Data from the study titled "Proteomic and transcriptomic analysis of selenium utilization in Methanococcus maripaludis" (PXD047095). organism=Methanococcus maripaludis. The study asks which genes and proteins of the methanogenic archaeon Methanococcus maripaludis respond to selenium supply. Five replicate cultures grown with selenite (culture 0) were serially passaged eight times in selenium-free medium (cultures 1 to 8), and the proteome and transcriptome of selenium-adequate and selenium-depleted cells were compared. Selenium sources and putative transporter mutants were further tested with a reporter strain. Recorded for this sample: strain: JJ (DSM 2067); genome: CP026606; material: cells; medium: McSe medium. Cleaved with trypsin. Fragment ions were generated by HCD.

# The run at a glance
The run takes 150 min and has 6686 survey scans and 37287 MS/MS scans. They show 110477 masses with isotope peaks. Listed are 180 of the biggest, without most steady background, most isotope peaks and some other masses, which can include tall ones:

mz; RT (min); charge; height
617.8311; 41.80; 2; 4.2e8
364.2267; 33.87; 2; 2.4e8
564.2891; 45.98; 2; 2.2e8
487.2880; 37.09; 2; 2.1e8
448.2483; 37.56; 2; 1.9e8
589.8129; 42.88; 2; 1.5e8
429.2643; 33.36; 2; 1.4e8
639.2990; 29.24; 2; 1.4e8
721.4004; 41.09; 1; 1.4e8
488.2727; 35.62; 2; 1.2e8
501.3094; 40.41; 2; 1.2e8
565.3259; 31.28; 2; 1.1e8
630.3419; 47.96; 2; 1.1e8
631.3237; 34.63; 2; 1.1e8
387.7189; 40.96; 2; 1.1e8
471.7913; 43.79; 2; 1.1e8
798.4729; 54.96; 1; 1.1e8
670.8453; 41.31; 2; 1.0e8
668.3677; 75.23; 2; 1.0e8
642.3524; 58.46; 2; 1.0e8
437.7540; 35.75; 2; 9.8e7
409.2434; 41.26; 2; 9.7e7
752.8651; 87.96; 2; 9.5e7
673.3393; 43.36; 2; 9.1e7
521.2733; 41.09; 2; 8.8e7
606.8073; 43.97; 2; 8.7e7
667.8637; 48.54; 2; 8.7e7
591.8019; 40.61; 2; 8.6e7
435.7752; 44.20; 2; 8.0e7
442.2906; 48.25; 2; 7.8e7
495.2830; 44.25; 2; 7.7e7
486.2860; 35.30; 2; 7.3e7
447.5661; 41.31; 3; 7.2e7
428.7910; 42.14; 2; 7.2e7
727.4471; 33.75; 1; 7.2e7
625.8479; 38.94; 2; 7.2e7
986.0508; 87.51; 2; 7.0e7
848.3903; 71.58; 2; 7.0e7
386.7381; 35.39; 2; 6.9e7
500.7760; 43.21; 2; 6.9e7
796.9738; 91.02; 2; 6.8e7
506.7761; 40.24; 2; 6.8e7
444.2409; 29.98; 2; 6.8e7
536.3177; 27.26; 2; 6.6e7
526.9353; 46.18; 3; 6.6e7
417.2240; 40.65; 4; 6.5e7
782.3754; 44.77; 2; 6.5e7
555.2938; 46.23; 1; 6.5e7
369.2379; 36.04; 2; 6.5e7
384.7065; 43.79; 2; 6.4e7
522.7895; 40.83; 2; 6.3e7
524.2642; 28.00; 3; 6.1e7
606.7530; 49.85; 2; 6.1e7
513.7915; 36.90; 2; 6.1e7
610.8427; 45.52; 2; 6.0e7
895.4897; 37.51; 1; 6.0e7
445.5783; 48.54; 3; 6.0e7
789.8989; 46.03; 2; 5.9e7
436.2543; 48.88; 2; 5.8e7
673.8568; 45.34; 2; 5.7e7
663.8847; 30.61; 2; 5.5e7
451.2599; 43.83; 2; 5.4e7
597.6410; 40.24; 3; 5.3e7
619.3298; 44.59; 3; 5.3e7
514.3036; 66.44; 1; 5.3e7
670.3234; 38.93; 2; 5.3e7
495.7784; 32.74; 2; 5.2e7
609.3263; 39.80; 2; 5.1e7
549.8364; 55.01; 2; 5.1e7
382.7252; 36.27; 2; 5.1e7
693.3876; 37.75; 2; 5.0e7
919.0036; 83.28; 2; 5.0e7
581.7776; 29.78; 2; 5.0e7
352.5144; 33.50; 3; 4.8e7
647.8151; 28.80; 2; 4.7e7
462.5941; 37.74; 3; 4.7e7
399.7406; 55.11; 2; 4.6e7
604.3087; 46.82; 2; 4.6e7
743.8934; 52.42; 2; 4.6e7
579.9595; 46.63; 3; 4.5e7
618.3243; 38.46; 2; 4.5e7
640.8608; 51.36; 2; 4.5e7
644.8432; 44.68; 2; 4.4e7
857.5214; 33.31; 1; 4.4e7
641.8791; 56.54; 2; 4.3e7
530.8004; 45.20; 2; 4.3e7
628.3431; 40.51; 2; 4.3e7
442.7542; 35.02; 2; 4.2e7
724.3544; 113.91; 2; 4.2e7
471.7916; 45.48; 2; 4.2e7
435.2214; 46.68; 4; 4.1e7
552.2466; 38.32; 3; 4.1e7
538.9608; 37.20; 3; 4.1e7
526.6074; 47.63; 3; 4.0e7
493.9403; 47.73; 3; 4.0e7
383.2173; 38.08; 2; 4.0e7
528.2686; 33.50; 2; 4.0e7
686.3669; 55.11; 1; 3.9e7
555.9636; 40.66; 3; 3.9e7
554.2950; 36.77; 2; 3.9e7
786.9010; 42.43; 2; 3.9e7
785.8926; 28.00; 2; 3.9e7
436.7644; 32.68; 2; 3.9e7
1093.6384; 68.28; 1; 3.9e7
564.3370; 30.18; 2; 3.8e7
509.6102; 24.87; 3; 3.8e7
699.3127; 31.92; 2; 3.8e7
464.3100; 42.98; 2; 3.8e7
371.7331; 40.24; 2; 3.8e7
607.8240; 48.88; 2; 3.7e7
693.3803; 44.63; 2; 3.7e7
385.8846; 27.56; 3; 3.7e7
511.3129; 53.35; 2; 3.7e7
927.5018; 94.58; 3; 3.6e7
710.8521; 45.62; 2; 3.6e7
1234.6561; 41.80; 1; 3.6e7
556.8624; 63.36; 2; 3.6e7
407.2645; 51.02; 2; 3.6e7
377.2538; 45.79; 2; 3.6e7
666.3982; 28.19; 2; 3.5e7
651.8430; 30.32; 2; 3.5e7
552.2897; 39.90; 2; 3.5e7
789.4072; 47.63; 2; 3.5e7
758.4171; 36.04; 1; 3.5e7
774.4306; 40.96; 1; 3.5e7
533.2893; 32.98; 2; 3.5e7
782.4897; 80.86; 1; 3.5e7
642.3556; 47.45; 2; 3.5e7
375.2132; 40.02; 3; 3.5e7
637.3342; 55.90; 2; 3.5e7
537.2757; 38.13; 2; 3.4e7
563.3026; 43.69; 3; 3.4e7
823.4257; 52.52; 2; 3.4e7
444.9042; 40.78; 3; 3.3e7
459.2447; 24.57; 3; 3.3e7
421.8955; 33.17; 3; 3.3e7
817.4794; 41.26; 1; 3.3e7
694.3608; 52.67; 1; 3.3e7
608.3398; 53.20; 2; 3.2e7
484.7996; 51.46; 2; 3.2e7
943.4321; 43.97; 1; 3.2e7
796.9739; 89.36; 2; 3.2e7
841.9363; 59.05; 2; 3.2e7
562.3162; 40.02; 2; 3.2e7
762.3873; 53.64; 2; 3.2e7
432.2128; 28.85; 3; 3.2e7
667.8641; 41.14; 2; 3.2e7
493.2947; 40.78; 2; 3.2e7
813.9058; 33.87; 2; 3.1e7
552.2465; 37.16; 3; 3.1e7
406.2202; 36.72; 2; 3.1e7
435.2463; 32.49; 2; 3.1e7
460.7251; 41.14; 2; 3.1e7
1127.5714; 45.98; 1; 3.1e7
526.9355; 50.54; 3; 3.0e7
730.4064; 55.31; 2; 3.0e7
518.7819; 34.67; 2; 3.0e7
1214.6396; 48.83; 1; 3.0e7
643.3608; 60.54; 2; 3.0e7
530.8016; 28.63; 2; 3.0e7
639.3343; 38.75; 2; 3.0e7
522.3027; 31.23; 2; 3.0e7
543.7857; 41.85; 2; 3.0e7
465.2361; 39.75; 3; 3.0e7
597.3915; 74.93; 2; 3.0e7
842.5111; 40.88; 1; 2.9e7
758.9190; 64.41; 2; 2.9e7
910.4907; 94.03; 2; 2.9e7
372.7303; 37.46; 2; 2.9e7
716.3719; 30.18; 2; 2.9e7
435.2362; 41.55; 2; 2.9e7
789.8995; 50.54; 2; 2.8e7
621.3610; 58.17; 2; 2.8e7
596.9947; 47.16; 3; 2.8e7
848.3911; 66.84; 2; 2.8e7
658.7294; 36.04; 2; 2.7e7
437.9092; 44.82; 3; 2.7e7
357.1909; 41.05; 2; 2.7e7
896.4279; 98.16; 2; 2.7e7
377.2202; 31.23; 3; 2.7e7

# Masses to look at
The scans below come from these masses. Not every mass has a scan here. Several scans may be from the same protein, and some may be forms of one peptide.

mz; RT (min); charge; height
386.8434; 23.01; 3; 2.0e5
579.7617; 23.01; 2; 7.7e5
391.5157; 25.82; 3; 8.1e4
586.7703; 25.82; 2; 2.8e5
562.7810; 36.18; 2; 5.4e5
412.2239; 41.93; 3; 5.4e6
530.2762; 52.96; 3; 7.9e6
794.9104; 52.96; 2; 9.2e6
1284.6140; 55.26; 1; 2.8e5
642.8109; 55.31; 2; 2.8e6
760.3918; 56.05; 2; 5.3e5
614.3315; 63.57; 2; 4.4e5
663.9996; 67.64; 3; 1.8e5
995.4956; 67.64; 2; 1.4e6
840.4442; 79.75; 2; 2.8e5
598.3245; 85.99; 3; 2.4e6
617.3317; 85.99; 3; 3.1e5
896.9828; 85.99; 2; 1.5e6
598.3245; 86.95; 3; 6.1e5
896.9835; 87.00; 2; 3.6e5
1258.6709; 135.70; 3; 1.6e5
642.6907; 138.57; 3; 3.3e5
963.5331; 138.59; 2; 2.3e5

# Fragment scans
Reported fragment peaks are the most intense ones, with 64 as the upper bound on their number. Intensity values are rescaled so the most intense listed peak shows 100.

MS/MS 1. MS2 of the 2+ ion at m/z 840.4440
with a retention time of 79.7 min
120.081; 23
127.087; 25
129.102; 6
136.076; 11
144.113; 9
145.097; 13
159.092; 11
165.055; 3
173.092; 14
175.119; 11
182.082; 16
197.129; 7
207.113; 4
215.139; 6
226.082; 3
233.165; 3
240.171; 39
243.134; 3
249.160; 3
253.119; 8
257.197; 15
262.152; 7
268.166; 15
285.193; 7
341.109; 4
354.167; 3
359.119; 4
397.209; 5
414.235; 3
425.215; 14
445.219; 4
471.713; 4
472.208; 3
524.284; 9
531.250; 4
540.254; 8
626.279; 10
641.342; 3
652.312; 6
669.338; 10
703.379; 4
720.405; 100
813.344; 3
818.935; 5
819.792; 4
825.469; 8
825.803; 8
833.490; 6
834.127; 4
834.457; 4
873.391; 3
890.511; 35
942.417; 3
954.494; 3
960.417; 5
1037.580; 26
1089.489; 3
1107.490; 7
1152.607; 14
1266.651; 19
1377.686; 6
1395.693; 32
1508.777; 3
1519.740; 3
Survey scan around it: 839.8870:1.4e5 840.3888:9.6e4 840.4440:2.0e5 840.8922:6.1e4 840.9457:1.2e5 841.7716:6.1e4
Proposed sequence: K[Carbamyl]IENDFGIPVVYSR
Confidence in the match: good
Source protein: tRNA(Ile)-lysidine synthase TilS/MesJ (HNP86_000374, A0A7J9RYM9)
Fragment annotation: imm. F 120.081; imm. Y 136.076; a1 144.113; y1 175.119; int(PV) 197.129; int(IE-CO) 215.139; int(IE) 243.134; a2 257.197; y2 262.152; b2-NH3 268.166; b2 285.193; int(END-H2O) 341.109; int(END) 359.119; b3-NH3 397.209; b3 414.235; y3 425.215; int(IEND) 472.208; y4 524.284; b5-NH3 626.279; y6-NH3 703.379; y6 720.405; y7 833.490; y8 890.511; y9 1037.580; y10 1152.607; y11 1266.651; y12-H2O 1377.686; y12 1395.693; y13 1508.777

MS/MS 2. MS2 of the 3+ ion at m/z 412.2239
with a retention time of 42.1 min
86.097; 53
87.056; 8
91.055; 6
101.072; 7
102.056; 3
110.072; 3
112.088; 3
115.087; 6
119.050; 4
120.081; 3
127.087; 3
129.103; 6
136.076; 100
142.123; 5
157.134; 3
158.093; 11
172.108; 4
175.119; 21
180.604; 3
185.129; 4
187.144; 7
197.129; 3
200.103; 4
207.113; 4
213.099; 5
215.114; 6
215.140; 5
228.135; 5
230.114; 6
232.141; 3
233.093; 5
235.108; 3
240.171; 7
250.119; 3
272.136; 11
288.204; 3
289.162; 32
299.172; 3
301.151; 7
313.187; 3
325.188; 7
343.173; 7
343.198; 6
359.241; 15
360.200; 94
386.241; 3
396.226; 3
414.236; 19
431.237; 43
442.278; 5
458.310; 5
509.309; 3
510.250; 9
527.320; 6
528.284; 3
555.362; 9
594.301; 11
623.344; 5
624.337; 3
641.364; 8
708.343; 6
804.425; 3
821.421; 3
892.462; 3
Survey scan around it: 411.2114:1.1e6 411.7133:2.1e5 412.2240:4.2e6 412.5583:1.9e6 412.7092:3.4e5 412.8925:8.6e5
Proposed sequence: LTQALNYAAGGR
Confidence in the match: firm
Source protein: Uncharacterized protein (DUF169 family) (HNP85_001352, A0A2L1CB44)
Fragment annotation: imm. L/I 86.097; imm. N 87.056; imm. Q 101.072; imm. R-NH3 112.088; imm. Y 136.076; int(AL-CO) 157.134; y1-NH3 158.093; int(QA-CO) 172.108; y1 175.119; y4 2+ 180.604; int(AL) 185.129; a2 187.144; b2-H2O 197.129; int(QA) 200.103; int(YA-CO) 207.113; y2-NH3 215.114; b2 215.140; int(LN) 228.135; int(TQ) 230.114; y2 232.141; int(YA) 235.108; y3-NH3 272.136; y3 289.162; int(ALN) 299.172; int(TQA) 301.151; int(QAL) 313.187; b3-H2O 325.188; y4-NH3 343.173; b3 343.198; y4 360.200; a4 386.241; b4-H2O 396.226; b4 414.236; y5 431.237; b5-H2O 509.309; b5 527.320; y6 594.301; b6-NH3 624.337; b6 641.364; y7 708.343; b7 804.425; y8 821.421; y9 892.462

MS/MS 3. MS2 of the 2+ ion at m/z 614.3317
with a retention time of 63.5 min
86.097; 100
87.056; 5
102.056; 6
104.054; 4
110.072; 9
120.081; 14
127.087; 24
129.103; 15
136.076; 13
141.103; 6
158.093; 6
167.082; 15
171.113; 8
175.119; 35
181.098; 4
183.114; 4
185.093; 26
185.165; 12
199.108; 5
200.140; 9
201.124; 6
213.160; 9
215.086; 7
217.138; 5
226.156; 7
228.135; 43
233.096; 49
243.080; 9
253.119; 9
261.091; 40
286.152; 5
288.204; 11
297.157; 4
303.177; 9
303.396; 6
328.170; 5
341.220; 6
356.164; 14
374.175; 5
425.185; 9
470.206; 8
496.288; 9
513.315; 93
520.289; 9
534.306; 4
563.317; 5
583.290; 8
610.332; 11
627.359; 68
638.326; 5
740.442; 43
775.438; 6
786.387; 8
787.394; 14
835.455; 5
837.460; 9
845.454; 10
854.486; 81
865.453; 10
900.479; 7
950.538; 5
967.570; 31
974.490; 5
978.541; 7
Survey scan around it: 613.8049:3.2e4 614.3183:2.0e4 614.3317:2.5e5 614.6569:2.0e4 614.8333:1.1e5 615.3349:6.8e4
Proposed sequence: EMINLNPIQR
Confidence in the match: firm
Source protein: O-phospho-L-seryl-tRNA:Cys-tRNA synthase (MmarC7_0486, A6VGH9) (or a close relative)
Fragment annotation: imm. L/I 86.097; imm. N 87.056; a1 102.056; imm. M 104.054; y1-NH3 158.093; y1 175.119; int(IN-CO) 200.140; int(IN) 228.135; a2 233.096; b2-H2O 243.080; b2 261.091; y2-NH3 286.152; y2 303.177; int(INL) 341.220; b3-H2O 356.164; b3 374.175; b4-H2O 470.206; y4-NH3 496.288; y4 513.315; b5-H2O 583.290; y5-NH3 610.332; y5 627.359; y6 740.442; y7-NH3 837.460; y7 854.486; y8-NH3 950.538; y8 967.570

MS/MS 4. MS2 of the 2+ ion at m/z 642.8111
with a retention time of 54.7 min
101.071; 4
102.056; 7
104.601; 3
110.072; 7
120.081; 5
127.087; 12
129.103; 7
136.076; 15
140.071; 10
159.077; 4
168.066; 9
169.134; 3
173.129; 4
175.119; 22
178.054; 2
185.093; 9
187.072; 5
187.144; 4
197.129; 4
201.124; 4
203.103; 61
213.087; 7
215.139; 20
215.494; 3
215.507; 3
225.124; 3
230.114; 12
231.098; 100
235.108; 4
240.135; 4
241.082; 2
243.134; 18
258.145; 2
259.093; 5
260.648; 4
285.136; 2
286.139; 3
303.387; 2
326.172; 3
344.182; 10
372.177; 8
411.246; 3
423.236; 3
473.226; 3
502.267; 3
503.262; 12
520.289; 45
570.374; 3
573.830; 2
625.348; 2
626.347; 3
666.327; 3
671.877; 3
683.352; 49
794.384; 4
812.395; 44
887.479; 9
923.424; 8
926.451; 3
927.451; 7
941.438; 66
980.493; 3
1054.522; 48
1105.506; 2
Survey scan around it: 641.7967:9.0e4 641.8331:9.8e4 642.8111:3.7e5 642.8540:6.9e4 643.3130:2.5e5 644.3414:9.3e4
Proposed sequence: TEIEEYPTFR
Confidence in the match: firm
Source protein: O-phospho-L-seryl-tRNA:Cys-tRNA synthase (MmarC7_0486, A6VGH9)
Fragment annotation: imm. E 102.056; imm. F 120.081; imm. Y 136.076; y1 175.119; a2 203.103; b2-H2O 213.087; int(EI-CO) 215.139; int(EI-H2O) 225.124; b2 231.098; int(EE-H2O) 241.082; int(EI) 243.134; int(EE) 259.093; b3-H2O 326.172; b3 344.182; int(EIE) 372.177; y3 423.236; b4 473.226; y4-NH3 503.262; y4 520.289; y5-NH3 666.327; y5 683.352; y6-H2O 794.384; y6 812.395; y7-H2O 923.424; y7 941.438; y8 1054.522

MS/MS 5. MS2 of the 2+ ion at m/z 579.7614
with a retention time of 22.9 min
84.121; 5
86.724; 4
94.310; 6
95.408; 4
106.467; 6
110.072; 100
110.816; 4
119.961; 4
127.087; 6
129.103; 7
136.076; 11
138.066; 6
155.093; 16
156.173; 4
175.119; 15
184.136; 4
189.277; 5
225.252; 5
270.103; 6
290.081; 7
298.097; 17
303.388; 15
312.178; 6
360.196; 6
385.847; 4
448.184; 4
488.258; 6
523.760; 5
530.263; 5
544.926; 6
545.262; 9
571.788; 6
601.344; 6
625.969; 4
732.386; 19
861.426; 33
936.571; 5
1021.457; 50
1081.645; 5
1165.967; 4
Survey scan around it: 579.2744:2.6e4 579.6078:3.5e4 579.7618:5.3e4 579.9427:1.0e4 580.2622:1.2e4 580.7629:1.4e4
Proposed sequence: HC[Carbamidomethyl]EMIQNAR
Confidence in the match: firm
Source protein: Uncharacterized protein (DUF169 family) (HNP85_001352, A0A2L1CB44)
Fragment annotation: imm. H 110.072; y1 175.119; a2 270.103; int(C[Carbamidomethyl]E) 290.081; b2 298.097; y3 360.196; b7-H2O 2+ 448.184; y4 488.258; y5 601.344; y6 732.386; y7 861.426; y8 1021.457

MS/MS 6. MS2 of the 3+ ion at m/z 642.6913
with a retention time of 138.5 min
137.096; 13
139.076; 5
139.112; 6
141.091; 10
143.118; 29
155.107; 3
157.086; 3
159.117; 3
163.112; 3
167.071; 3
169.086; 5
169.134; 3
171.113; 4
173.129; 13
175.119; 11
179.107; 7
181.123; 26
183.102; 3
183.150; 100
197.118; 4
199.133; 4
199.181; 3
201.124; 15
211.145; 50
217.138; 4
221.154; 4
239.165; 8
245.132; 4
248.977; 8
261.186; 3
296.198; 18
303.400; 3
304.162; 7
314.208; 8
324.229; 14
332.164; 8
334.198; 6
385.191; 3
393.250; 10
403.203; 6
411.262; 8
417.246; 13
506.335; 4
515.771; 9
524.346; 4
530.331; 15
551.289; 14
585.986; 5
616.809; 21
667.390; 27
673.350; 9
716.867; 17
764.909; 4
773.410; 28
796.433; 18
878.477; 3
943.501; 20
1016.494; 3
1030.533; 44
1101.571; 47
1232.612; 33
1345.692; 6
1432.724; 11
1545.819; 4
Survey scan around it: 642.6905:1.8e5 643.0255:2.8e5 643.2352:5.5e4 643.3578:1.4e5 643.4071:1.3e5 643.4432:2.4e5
Proposed sequence: GIPILSLMASFEHLIER
Confidence in the match: firm
Source protein: O-phospho-L-seryl-tRNA:Cys-tRNA synthase (MmarC7_0486, A6VGH9) (or a close relative)
Fragment annotation: a2 143.118; b2 171.113; int(LS-CO) 173.129; y1 175.119; int(IP-CO) 183.150; int(LS) 201.124; int(IP) 211.145; int(LM-CO) 217.138; int(LM) 245.132; int(ILS-H2O) 296.198; y2 304.162; int(ILS) 314.208; int(IPI) 324.229; int(SLM) 332.164; y5 2+ 334.198; int(SLMA) 403.203; int(PILS) 411.262; y3 417.246; y8 2+ 515.771; int(PILSL) 524.346; y4 530.331; y9 2+ 551.289; y15 3+ 585.986; y10 2+ 616.809; y5 667.390; y11 2+ 673.350; y12 2+ 716.867; y13 2+ 773.410; y6 796.433; y15 2+ 878.477; y7 943.501; y8 1030.533; y9 1101.571; y10 1232.612; y11 1345.692; y12 1432.724; y13 1545.819

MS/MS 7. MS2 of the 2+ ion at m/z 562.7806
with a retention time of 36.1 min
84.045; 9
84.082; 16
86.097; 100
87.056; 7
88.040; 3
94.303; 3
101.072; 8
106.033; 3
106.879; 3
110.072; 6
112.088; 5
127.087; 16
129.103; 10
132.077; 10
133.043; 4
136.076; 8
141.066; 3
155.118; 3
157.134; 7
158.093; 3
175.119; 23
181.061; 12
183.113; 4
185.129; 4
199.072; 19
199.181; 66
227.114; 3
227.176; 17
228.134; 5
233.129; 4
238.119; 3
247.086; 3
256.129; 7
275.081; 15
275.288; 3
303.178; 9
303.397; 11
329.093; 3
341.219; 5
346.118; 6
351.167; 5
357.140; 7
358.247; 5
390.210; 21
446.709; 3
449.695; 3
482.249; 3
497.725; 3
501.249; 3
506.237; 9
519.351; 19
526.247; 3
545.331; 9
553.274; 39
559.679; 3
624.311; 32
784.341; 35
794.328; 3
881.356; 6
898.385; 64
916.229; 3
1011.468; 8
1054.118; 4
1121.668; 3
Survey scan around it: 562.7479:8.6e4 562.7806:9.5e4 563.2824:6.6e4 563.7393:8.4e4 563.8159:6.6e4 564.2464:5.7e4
Proposed sequence: LLNC[Carbamidomethyl]AYSAGR
Confidence in the match: firm
Source protein: O-phospho-L-seryl-tRNA:Cys-tRNA synthase (MmarC7_0486, A6VGH9) (or a close relative)
Fragment annotation: imm. L/I 86.097; imm. N 87.056; imm. R-NH3 112.088; imm. C(cam) 133.043; imm. Y 136.076; y1-NH3 158.093; y1 175.119; a2 199.181; b2 227.176; int(LN) 228.134; int(NC[Carbamidomethyl]-CO) 247.086; int(NC[Carbamidomethyl]) 275.081; y3 303.178; b3 341.219; int(NC[Carbamidomethyl]A) 346.118; y4 390.210; y8 2+ 449.695; y9-NH3 2+ 497.725; b4 501.249; y9 2+ 506.237; y5 553.274; y6 624.311; y7 784.341; y8-NH3 881.356; y8 898.385; y9 1011.468

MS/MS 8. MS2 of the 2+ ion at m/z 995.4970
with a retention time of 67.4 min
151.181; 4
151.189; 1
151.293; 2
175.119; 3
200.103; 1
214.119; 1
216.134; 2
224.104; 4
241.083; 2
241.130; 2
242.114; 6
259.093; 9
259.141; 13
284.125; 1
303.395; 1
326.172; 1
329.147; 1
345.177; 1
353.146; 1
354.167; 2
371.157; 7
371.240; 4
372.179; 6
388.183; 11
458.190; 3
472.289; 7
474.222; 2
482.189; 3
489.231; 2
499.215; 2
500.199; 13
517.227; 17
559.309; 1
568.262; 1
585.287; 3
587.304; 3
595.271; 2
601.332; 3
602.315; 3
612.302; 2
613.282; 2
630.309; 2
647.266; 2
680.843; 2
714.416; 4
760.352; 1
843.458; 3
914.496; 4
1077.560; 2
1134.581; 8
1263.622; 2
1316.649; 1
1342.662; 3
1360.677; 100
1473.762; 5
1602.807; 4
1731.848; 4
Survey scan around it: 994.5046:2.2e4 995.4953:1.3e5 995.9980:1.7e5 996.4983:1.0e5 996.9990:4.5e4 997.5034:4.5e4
Proposed sequence: SK[Carbamyl]EEIPEGYAEIETPVR
Confidence in the match: good
Source protein: Uncharacterized protein (DUF169 family) (HNP85_001352, A0A2L1CB44)
Fragment annotation: y1 175.119; int(EE-H2O) 241.083; b2-H2O 241.130; b2-NH3 242.114; int(EE) 259.093; b2 259.141; int(PEG) 284.125; int(EEI-H2O) 354.167; b3-NH3 371.157; y3 371.240; int(EEI) 372.179; b3 388.183; y4 472.289; a4 489.231; b4-H2O 499.215; b4-NH3 500.199; b4 517.227; y5 601.332; a5 602.315; b5-H2O 612.302; b5-NH3 613.282; b5 630.309; int(PEGYAE) 647.266; y12 2+ 680.843; y6 714.416; y7 843.458; y8 914.496; y9 1077.560; y10 1134.581; y11 1263.622; y12-H2O 1342.662; y12 1360.677; y13 1473.762; y14 1602.807; y15 1731.848

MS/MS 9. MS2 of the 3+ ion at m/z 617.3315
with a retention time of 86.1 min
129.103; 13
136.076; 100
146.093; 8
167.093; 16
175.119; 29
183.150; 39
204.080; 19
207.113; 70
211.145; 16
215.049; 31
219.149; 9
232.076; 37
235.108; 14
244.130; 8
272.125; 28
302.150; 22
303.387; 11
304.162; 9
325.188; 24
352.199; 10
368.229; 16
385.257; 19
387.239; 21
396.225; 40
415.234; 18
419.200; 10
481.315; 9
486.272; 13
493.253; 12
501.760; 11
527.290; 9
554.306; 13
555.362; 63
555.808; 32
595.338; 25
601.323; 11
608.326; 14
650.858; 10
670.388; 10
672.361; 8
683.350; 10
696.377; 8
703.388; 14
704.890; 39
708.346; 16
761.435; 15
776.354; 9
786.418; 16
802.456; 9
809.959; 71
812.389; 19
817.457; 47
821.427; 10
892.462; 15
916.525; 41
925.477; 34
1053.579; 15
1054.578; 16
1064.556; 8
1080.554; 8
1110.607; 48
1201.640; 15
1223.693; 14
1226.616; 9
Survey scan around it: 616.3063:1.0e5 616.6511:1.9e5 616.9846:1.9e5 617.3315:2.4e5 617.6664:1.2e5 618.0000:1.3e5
Proposed sequence: AC[Carbamidomethyl]PINAIH[Carbamidomethyl]VFDGIPIR
Confidence in the match: fair
Source protein: Ferredoxin (HNP89_000228, A0A7J9NYC0), if the peptide is right
Fragment annotation: y1 175.119; a2 204.080; b2 232.076; int(PIN) 325.188; y3-NH3 368.229; y3 385.257; int(PINA) 396.225; y4-NH3 481.315; int(NAIH[Carbamidomethyl]) 493.253; int(IH[Carbamidomethyl]VF) 554.306; y5 555.362; y9 2+ 555.808; y6 670.388; y12-NH3 2+ 696.377; int(PINAIH[Carbamidomethyl]) 703.388; y12 2+ 704.890; y13 2+ 761.435; y14 2+ 809.959; y7 817.457; y8 916.525; y9 1110.607; y10 1223.693

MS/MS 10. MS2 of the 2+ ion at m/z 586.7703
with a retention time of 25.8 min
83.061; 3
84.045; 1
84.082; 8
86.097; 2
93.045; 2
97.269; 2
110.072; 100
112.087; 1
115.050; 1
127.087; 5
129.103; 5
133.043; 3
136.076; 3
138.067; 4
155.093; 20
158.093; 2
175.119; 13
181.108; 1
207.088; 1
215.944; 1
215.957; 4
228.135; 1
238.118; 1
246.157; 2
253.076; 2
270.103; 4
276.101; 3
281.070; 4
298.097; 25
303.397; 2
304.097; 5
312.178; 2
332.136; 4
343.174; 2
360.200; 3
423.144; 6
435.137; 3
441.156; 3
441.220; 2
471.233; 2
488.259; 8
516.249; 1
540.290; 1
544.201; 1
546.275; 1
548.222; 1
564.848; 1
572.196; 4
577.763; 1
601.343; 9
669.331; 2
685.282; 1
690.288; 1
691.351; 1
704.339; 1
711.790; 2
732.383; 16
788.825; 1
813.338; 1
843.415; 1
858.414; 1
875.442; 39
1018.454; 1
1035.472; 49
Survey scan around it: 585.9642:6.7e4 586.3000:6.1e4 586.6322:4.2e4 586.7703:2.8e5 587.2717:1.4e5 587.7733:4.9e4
Relative to scan 5, the neutral mass is about 14.02 Da heavier. The peaks in common include scan 5's b2, y1, y3, y4, y5 and y6. Moved by the same mass: scan 5's y7 to 875.442, y8 to 1035.472.
Proposed sequence: HC[Carbamidomethyl]E[Methyl]MIQNAR
Confidence in the match: good
Source protein: Uncharacterized protein (DUF169 family) (HNP85_001352, A0A2L1CB44)
Fragment annotation: imm. Q-NH3 84.045; imm. L/I 86.097; imm. H 110.072; imm. R-NH3 112.087; imm. C(cam) 133.043; y1-NH3 158.093; y1 175.119; y2 246.157; a2 270.103; int(C[Carbamidomethyl]E[Methyl]-CO) 276.101; b2 298.097; int(C[Carbamidomethyl]E[Methyl]) 304.097; y3-NH3 343.174; y3 360.200; b3-H2O 423.144; int(C[Carbamidomethyl]E[Methyl]M) 435.137; b3 441.156; y4-NH3 471.233; y4 488.259; int(E[Methyl]MIQ) 516.249; a4 544.201; int(C[Carbamidomethyl]E[Methyl]MI) 548.222; b4 572.196; p-H2O 2+ 577.763; y5 601.343; b5 685.282; y6 732.383; b6 813.338; y7-NH3 858.414; y7 875.442; y8-NH3 1018.454; y8 1035.472

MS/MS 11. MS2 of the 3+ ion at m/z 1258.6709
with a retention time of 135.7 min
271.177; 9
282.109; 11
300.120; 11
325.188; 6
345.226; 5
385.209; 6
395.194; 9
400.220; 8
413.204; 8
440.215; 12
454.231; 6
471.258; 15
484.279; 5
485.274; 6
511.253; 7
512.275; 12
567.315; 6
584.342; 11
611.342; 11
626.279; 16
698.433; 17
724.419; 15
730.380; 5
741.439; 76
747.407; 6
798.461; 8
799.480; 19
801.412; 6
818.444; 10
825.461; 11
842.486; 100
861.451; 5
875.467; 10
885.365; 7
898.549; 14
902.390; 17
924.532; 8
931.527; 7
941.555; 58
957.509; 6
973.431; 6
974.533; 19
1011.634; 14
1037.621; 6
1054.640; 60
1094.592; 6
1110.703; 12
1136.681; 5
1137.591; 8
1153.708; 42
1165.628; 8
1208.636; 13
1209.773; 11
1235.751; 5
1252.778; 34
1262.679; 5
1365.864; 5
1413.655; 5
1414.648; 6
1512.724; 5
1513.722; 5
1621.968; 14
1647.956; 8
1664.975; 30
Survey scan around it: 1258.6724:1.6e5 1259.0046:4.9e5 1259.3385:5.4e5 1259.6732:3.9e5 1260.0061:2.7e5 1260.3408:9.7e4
Proposed sequence: unassigned

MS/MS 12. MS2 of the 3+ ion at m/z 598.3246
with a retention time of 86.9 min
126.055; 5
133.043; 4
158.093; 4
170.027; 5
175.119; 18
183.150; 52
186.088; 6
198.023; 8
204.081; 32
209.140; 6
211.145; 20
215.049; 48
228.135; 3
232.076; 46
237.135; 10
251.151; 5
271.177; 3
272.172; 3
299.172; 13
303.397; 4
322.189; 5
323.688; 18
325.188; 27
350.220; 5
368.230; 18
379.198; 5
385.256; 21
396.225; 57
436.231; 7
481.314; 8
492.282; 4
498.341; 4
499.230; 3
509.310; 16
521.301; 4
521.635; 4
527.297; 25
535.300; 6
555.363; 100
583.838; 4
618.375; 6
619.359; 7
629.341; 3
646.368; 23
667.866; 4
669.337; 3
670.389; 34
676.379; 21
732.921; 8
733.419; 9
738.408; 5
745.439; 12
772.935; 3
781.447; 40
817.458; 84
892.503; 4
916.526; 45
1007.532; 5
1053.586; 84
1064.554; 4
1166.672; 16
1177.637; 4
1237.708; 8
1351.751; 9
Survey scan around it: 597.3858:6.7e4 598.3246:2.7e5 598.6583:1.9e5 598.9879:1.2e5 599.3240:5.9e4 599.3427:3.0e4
Proposed sequence: AC[Carbamidomethyl]PINAIHVFDGIPIR
Confidence in the match: firm
Source protein: Ferredoxin (HNP89_000228, A0A7J9NYC0)
Fragment annotation: imm. C(cam) 133.043; y1-NH3 158.093; y1 175.119; int(PI-CO) 183.150; int(NA) 186.088; a2 204.081; int(HV-CO) 209.140; int(PI) 211.145; int(IN) 228.135; b2 232.076; int(HV) 237.135; int(IH) 251.151; y2-NH3 271.177; int(INA) 299.172; int(AIH) 322.189; int(PIN) 325.188; int(IHV) 350.220; y3-NH3 368.230; y3 385.256; int(PINA) 396.225; int(NAIH) 436.231; y4-NH3 481.314; y4 498.341; int(HVFD) 499.230; int(PINAI) 509.310; y14 3+ 521.301; y14 3+ iso1 521.635; y9 2+ 527.297; y5 555.363; y10 2+ 583.838; y11 2+ 619.359; int(PINAIH) 646.368; y12-NH3 2+ 667.866; y6 670.389; y12 2+ 676.379; y13 2+ 732.921; y13 2+ iso1 733.419; y14-NH3 2+ 772.935; y14 2+ 781.447; y7 817.458; y8 916.526; y9 1053.586; y10 1166.672; y11 1237.708; y12 1351.751

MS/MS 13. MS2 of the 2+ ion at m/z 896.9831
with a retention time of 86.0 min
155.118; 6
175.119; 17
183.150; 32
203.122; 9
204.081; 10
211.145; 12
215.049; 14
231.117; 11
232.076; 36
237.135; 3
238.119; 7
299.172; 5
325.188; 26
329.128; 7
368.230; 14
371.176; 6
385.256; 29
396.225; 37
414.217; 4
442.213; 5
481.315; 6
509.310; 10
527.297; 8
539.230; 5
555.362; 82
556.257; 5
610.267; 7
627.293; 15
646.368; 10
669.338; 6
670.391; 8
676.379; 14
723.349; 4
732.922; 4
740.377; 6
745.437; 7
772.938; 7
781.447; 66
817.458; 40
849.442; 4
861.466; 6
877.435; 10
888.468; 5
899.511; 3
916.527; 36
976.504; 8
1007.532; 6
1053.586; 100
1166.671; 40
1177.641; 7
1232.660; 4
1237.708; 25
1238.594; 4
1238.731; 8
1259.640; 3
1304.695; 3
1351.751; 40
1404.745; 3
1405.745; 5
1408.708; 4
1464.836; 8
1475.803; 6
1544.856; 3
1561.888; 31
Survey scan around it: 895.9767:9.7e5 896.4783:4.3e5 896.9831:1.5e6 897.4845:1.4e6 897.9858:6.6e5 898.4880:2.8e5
The same neutral mass as scan 12, in a different charge state. The peaks in common include that scan's y9, y9 2+, y10, y11, y12, y12 2+, y13 2+ and y14 2+.
Proposed sequence: AC[Carbamidomethyl]PINAIHVFDGIPIR
Confidence in the match: firm
Source protein: Ferredoxin (HNP89_000228, A0A7J9NYC0)
Fragment annotation: y1 175.119; int(PI-CO) 183.150; a2 204.081; int(PI) 211.145; b2 232.076; int(HV) 237.135; int(INA) 299.172; int(PIN) 325.188; b3 329.128; y3-NH3 368.230; int(C[Carbamidomethyl]PI) 371.176; y3 385.256; int(PINA) 396.225; a4 414.217; b4 442.213; y4-NH3 481.315; int(PINAI) 509.310; y9 2+ 527.297; b5-NH3 539.230; y5 555.362; b5 556.257; b6-NH3 610.267; b6 627.293; int(PINAIH) 646.368; y6 670.391; y12 2+ 676.379; b7-NH3 723.349; y13 2+ 732.922; b7 740.377; y14-NH3 2+ 772.938; y14 2+ 781.447; y7 817.458; a8 849.442; y15 2+ 861.466; b8 877.435; p-NH3 2+ 888.468; y8 916.527; b9 976.504; y9 1053.586; y10 1166.671; y11 1237.708; b11 1238.594; y12 1351.751; b13 1408.708; y13 1464.836; y14-NH3 1544.856; y14 1561.888

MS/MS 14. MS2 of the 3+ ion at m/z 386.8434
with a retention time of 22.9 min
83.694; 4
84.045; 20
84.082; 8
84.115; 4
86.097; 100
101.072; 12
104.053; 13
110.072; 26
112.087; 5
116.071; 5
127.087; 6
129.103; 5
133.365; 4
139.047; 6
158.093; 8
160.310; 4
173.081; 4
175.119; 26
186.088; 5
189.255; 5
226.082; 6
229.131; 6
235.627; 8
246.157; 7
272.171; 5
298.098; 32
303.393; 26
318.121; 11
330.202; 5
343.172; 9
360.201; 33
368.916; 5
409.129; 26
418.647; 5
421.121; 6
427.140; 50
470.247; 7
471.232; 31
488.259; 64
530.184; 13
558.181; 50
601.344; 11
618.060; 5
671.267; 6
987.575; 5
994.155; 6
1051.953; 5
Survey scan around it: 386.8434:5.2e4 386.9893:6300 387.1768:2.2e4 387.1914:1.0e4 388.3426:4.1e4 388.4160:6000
Same neutral mass as scan 5, at another charge and at about the same time. Recurring here: scan 5's b2, y1, y3, y4 and y5.
Proposed sequence: HC[Carbamidomethyl]EMIQNAR
Confidence in the match: firm
Source protein: Uncharacterized protein (DUF169 family) (HNP85_001352, A0A2L1CB44)
Fragment annotation: imm. E-H2O 84.045; imm. L/I 86.097; imm. Q 101.072; imm. M 104.053; imm. H 110.072; imm. R-NH3 112.087; y1-NH3 158.093; y1 175.119; int(NA) 186.088; y2-NH3 229.131; y2 246.157; b2 298.098; y3-NH3 343.172; y3 360.201; b3-H2O 409.129; int(C[Carbamidomethyl]EM) 421.121; b3 427.140; y4-H2O 470.247; y4-NH3 471.232; y4 488.259; a4 530.184; b4 558.181; y5 601.344; b5 671.267

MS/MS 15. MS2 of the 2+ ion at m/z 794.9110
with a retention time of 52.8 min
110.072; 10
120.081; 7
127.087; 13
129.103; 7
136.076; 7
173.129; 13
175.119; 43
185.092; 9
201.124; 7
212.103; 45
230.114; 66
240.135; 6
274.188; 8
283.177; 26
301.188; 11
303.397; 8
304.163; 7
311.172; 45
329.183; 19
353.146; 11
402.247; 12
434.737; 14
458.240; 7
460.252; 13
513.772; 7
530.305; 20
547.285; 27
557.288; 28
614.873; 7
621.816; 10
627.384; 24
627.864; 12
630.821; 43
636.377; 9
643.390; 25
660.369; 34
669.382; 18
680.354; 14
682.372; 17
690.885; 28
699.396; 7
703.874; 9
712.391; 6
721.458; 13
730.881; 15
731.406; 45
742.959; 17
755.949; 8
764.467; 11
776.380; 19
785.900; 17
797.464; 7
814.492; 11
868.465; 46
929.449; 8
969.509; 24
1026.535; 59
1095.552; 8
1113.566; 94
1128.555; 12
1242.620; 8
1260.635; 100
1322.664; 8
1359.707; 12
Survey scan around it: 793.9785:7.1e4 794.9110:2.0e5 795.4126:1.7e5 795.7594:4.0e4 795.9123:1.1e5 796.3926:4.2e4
Proposed sequence: GATVFSGTHALSGVER
Confidence in the match: firm
Source protein: Pyruvate kinase C-terminal domain-containing protein (HNP92_000010, A0A7J9S263)
Fragment annotation: imm. H 110.072; imm. F 120.081; int(TV-CO) 173.129; y1 175.119; int(TV) 201.124; b3-H2O 212.103; b3 230.114; a4 301.188; y2 304.163; b4-H2O 311.172; b4 329.183; y8 2+ 434.737; b5-H2O 458.240; y4 460.252; y10 2+ 513.772; y5 547.285; y11 2+ 557.288; y12-H2O 2+ 621.816; y12 2+ 630.821; y6 660.369; y13 2+ 680.354; y14 2+ 730.881; y7 731.406; p-H2O 2+ 785.900; y8 868.465; b10 929.449; y9 969.509; y10 1026.535; y11-H2O 1095.552; y11 1113.566; y12-H2O 1242.620; y12 1260.635; y13 1359.707

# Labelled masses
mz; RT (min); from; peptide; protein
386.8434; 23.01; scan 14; HC[Carbamidomethyl]EMIQNAR; Uncharacterized protein (DUF169 family) (A0A2L1CB44)
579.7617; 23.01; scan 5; HC[Carbamidomethyl]EMIQNAR; Uncharacterized protein (DUF169 family) (A0A2L1CB44)
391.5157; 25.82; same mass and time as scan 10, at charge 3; HC[Carbamidomethyl]E[Methyl]MIQNAR; Uncharacterized protein (DUF169 family) (A0A2L1CB44)
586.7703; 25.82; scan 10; HC[Carbamidomethyl]E[Methyl]MIQNAR; Uncharacterized protein (DUF169 family) (A0A2L1CB44)
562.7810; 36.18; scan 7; LLNC[Carbamidomethyl]AYSAGR; MmarC7_0486 (or a close relative)
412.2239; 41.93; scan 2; LTQALNYAAGGR; Uncharacterized protein (DUF169 family) (A0A2L1CB44)
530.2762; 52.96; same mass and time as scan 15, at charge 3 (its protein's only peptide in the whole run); GATVFSGTHALSGVER; Pyruvate kinase C-terminal domain-containing protein (A0A7J9S263) (rests on one peptide)
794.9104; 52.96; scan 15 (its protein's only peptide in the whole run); GATVFSGTHALSGVER; Pyruvate kinase C-terminal domain-containing protein (A0A7J9S263) (rests on one peptide)
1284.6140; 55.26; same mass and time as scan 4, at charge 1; TEIEEYPTFR; MmarC7_0486
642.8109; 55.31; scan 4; TEIEEYPTFR; MmarC7_0486
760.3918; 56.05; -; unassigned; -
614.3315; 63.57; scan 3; EMINLNPIQR; MmarC7_0486 (or a close relative)
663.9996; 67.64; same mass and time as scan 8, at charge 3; SK[Carbamyl]EEIPEGYAEIETPVR; Uncharacterized protein (DUF169 family) (A0A2L1CB44)
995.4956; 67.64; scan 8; SK[Carbamyl]EEIPEGYAEIETPVR; Uncharacterized protein (DUF169 family) (A0A2L1CB44)
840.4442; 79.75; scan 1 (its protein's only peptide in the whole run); K[Carbamyl]IENDFGIPVVYSR; tRNA(Ile)-lysidine synthase TilS/MesJ (A0A7J9RYM9) (rests on one peptide)
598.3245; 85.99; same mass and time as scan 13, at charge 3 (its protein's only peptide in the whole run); AC[Carbamidomethyl]PINAIHVFDGIPIR; Ferredoxin (A0A7J9NYC0) (rests on one peptide)
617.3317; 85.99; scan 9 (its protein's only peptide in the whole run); AC[Carbamidomethyl]PINAIH[Carbamidomethyl]VFDGIPIR (uncertain); Ferredoxin (A0A7J9NYC0), if the peptide is right (rests on one peptide)
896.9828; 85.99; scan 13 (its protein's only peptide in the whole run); AC[Carbamidomethyl]PINAIHVFDGIPIR; Ferredoxin (A0A7J9NYC0) (rests on one peptide)
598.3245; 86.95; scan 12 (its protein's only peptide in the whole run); AC[Carbamidomethyl]PINAIHVFDGIPIR; Ferredoxin (A0A7J9NYC0) (rests on one peptide)
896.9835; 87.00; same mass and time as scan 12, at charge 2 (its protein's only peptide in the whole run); AC[Carbamidomethyl]PINAIHVFDGIPIR; Ferredoxin (A0A7J9NYC0) (rests on one peptide)
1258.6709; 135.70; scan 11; unassigned; -
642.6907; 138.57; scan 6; GIPILSLMASFEHLIER; MmarC7_0486 (or a close relative)
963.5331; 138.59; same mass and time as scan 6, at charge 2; GIPILSLMASFEHLIER; MmarC7_0486 (or a close relative)

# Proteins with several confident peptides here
- Scans 2, 5, 8, 10 and 14: 3 peptides of Uncharacterized protein (DUF169 family) (HNP85_001352, A0A2L1CB44). These scans cover residues 31-56 and 150-161 of its 230 residues.
- Scans 3, 4, 6 and 7: 4 peptides of O-phospho-L-seryl-tRNA:Cys-tRNA synthase (MmarC7_0486, A6VGH9). These scans cover residues 18-27, 128-137, 190-199 and 260-276 of its 380 residues. 3 of the peptides could also come from a close relative.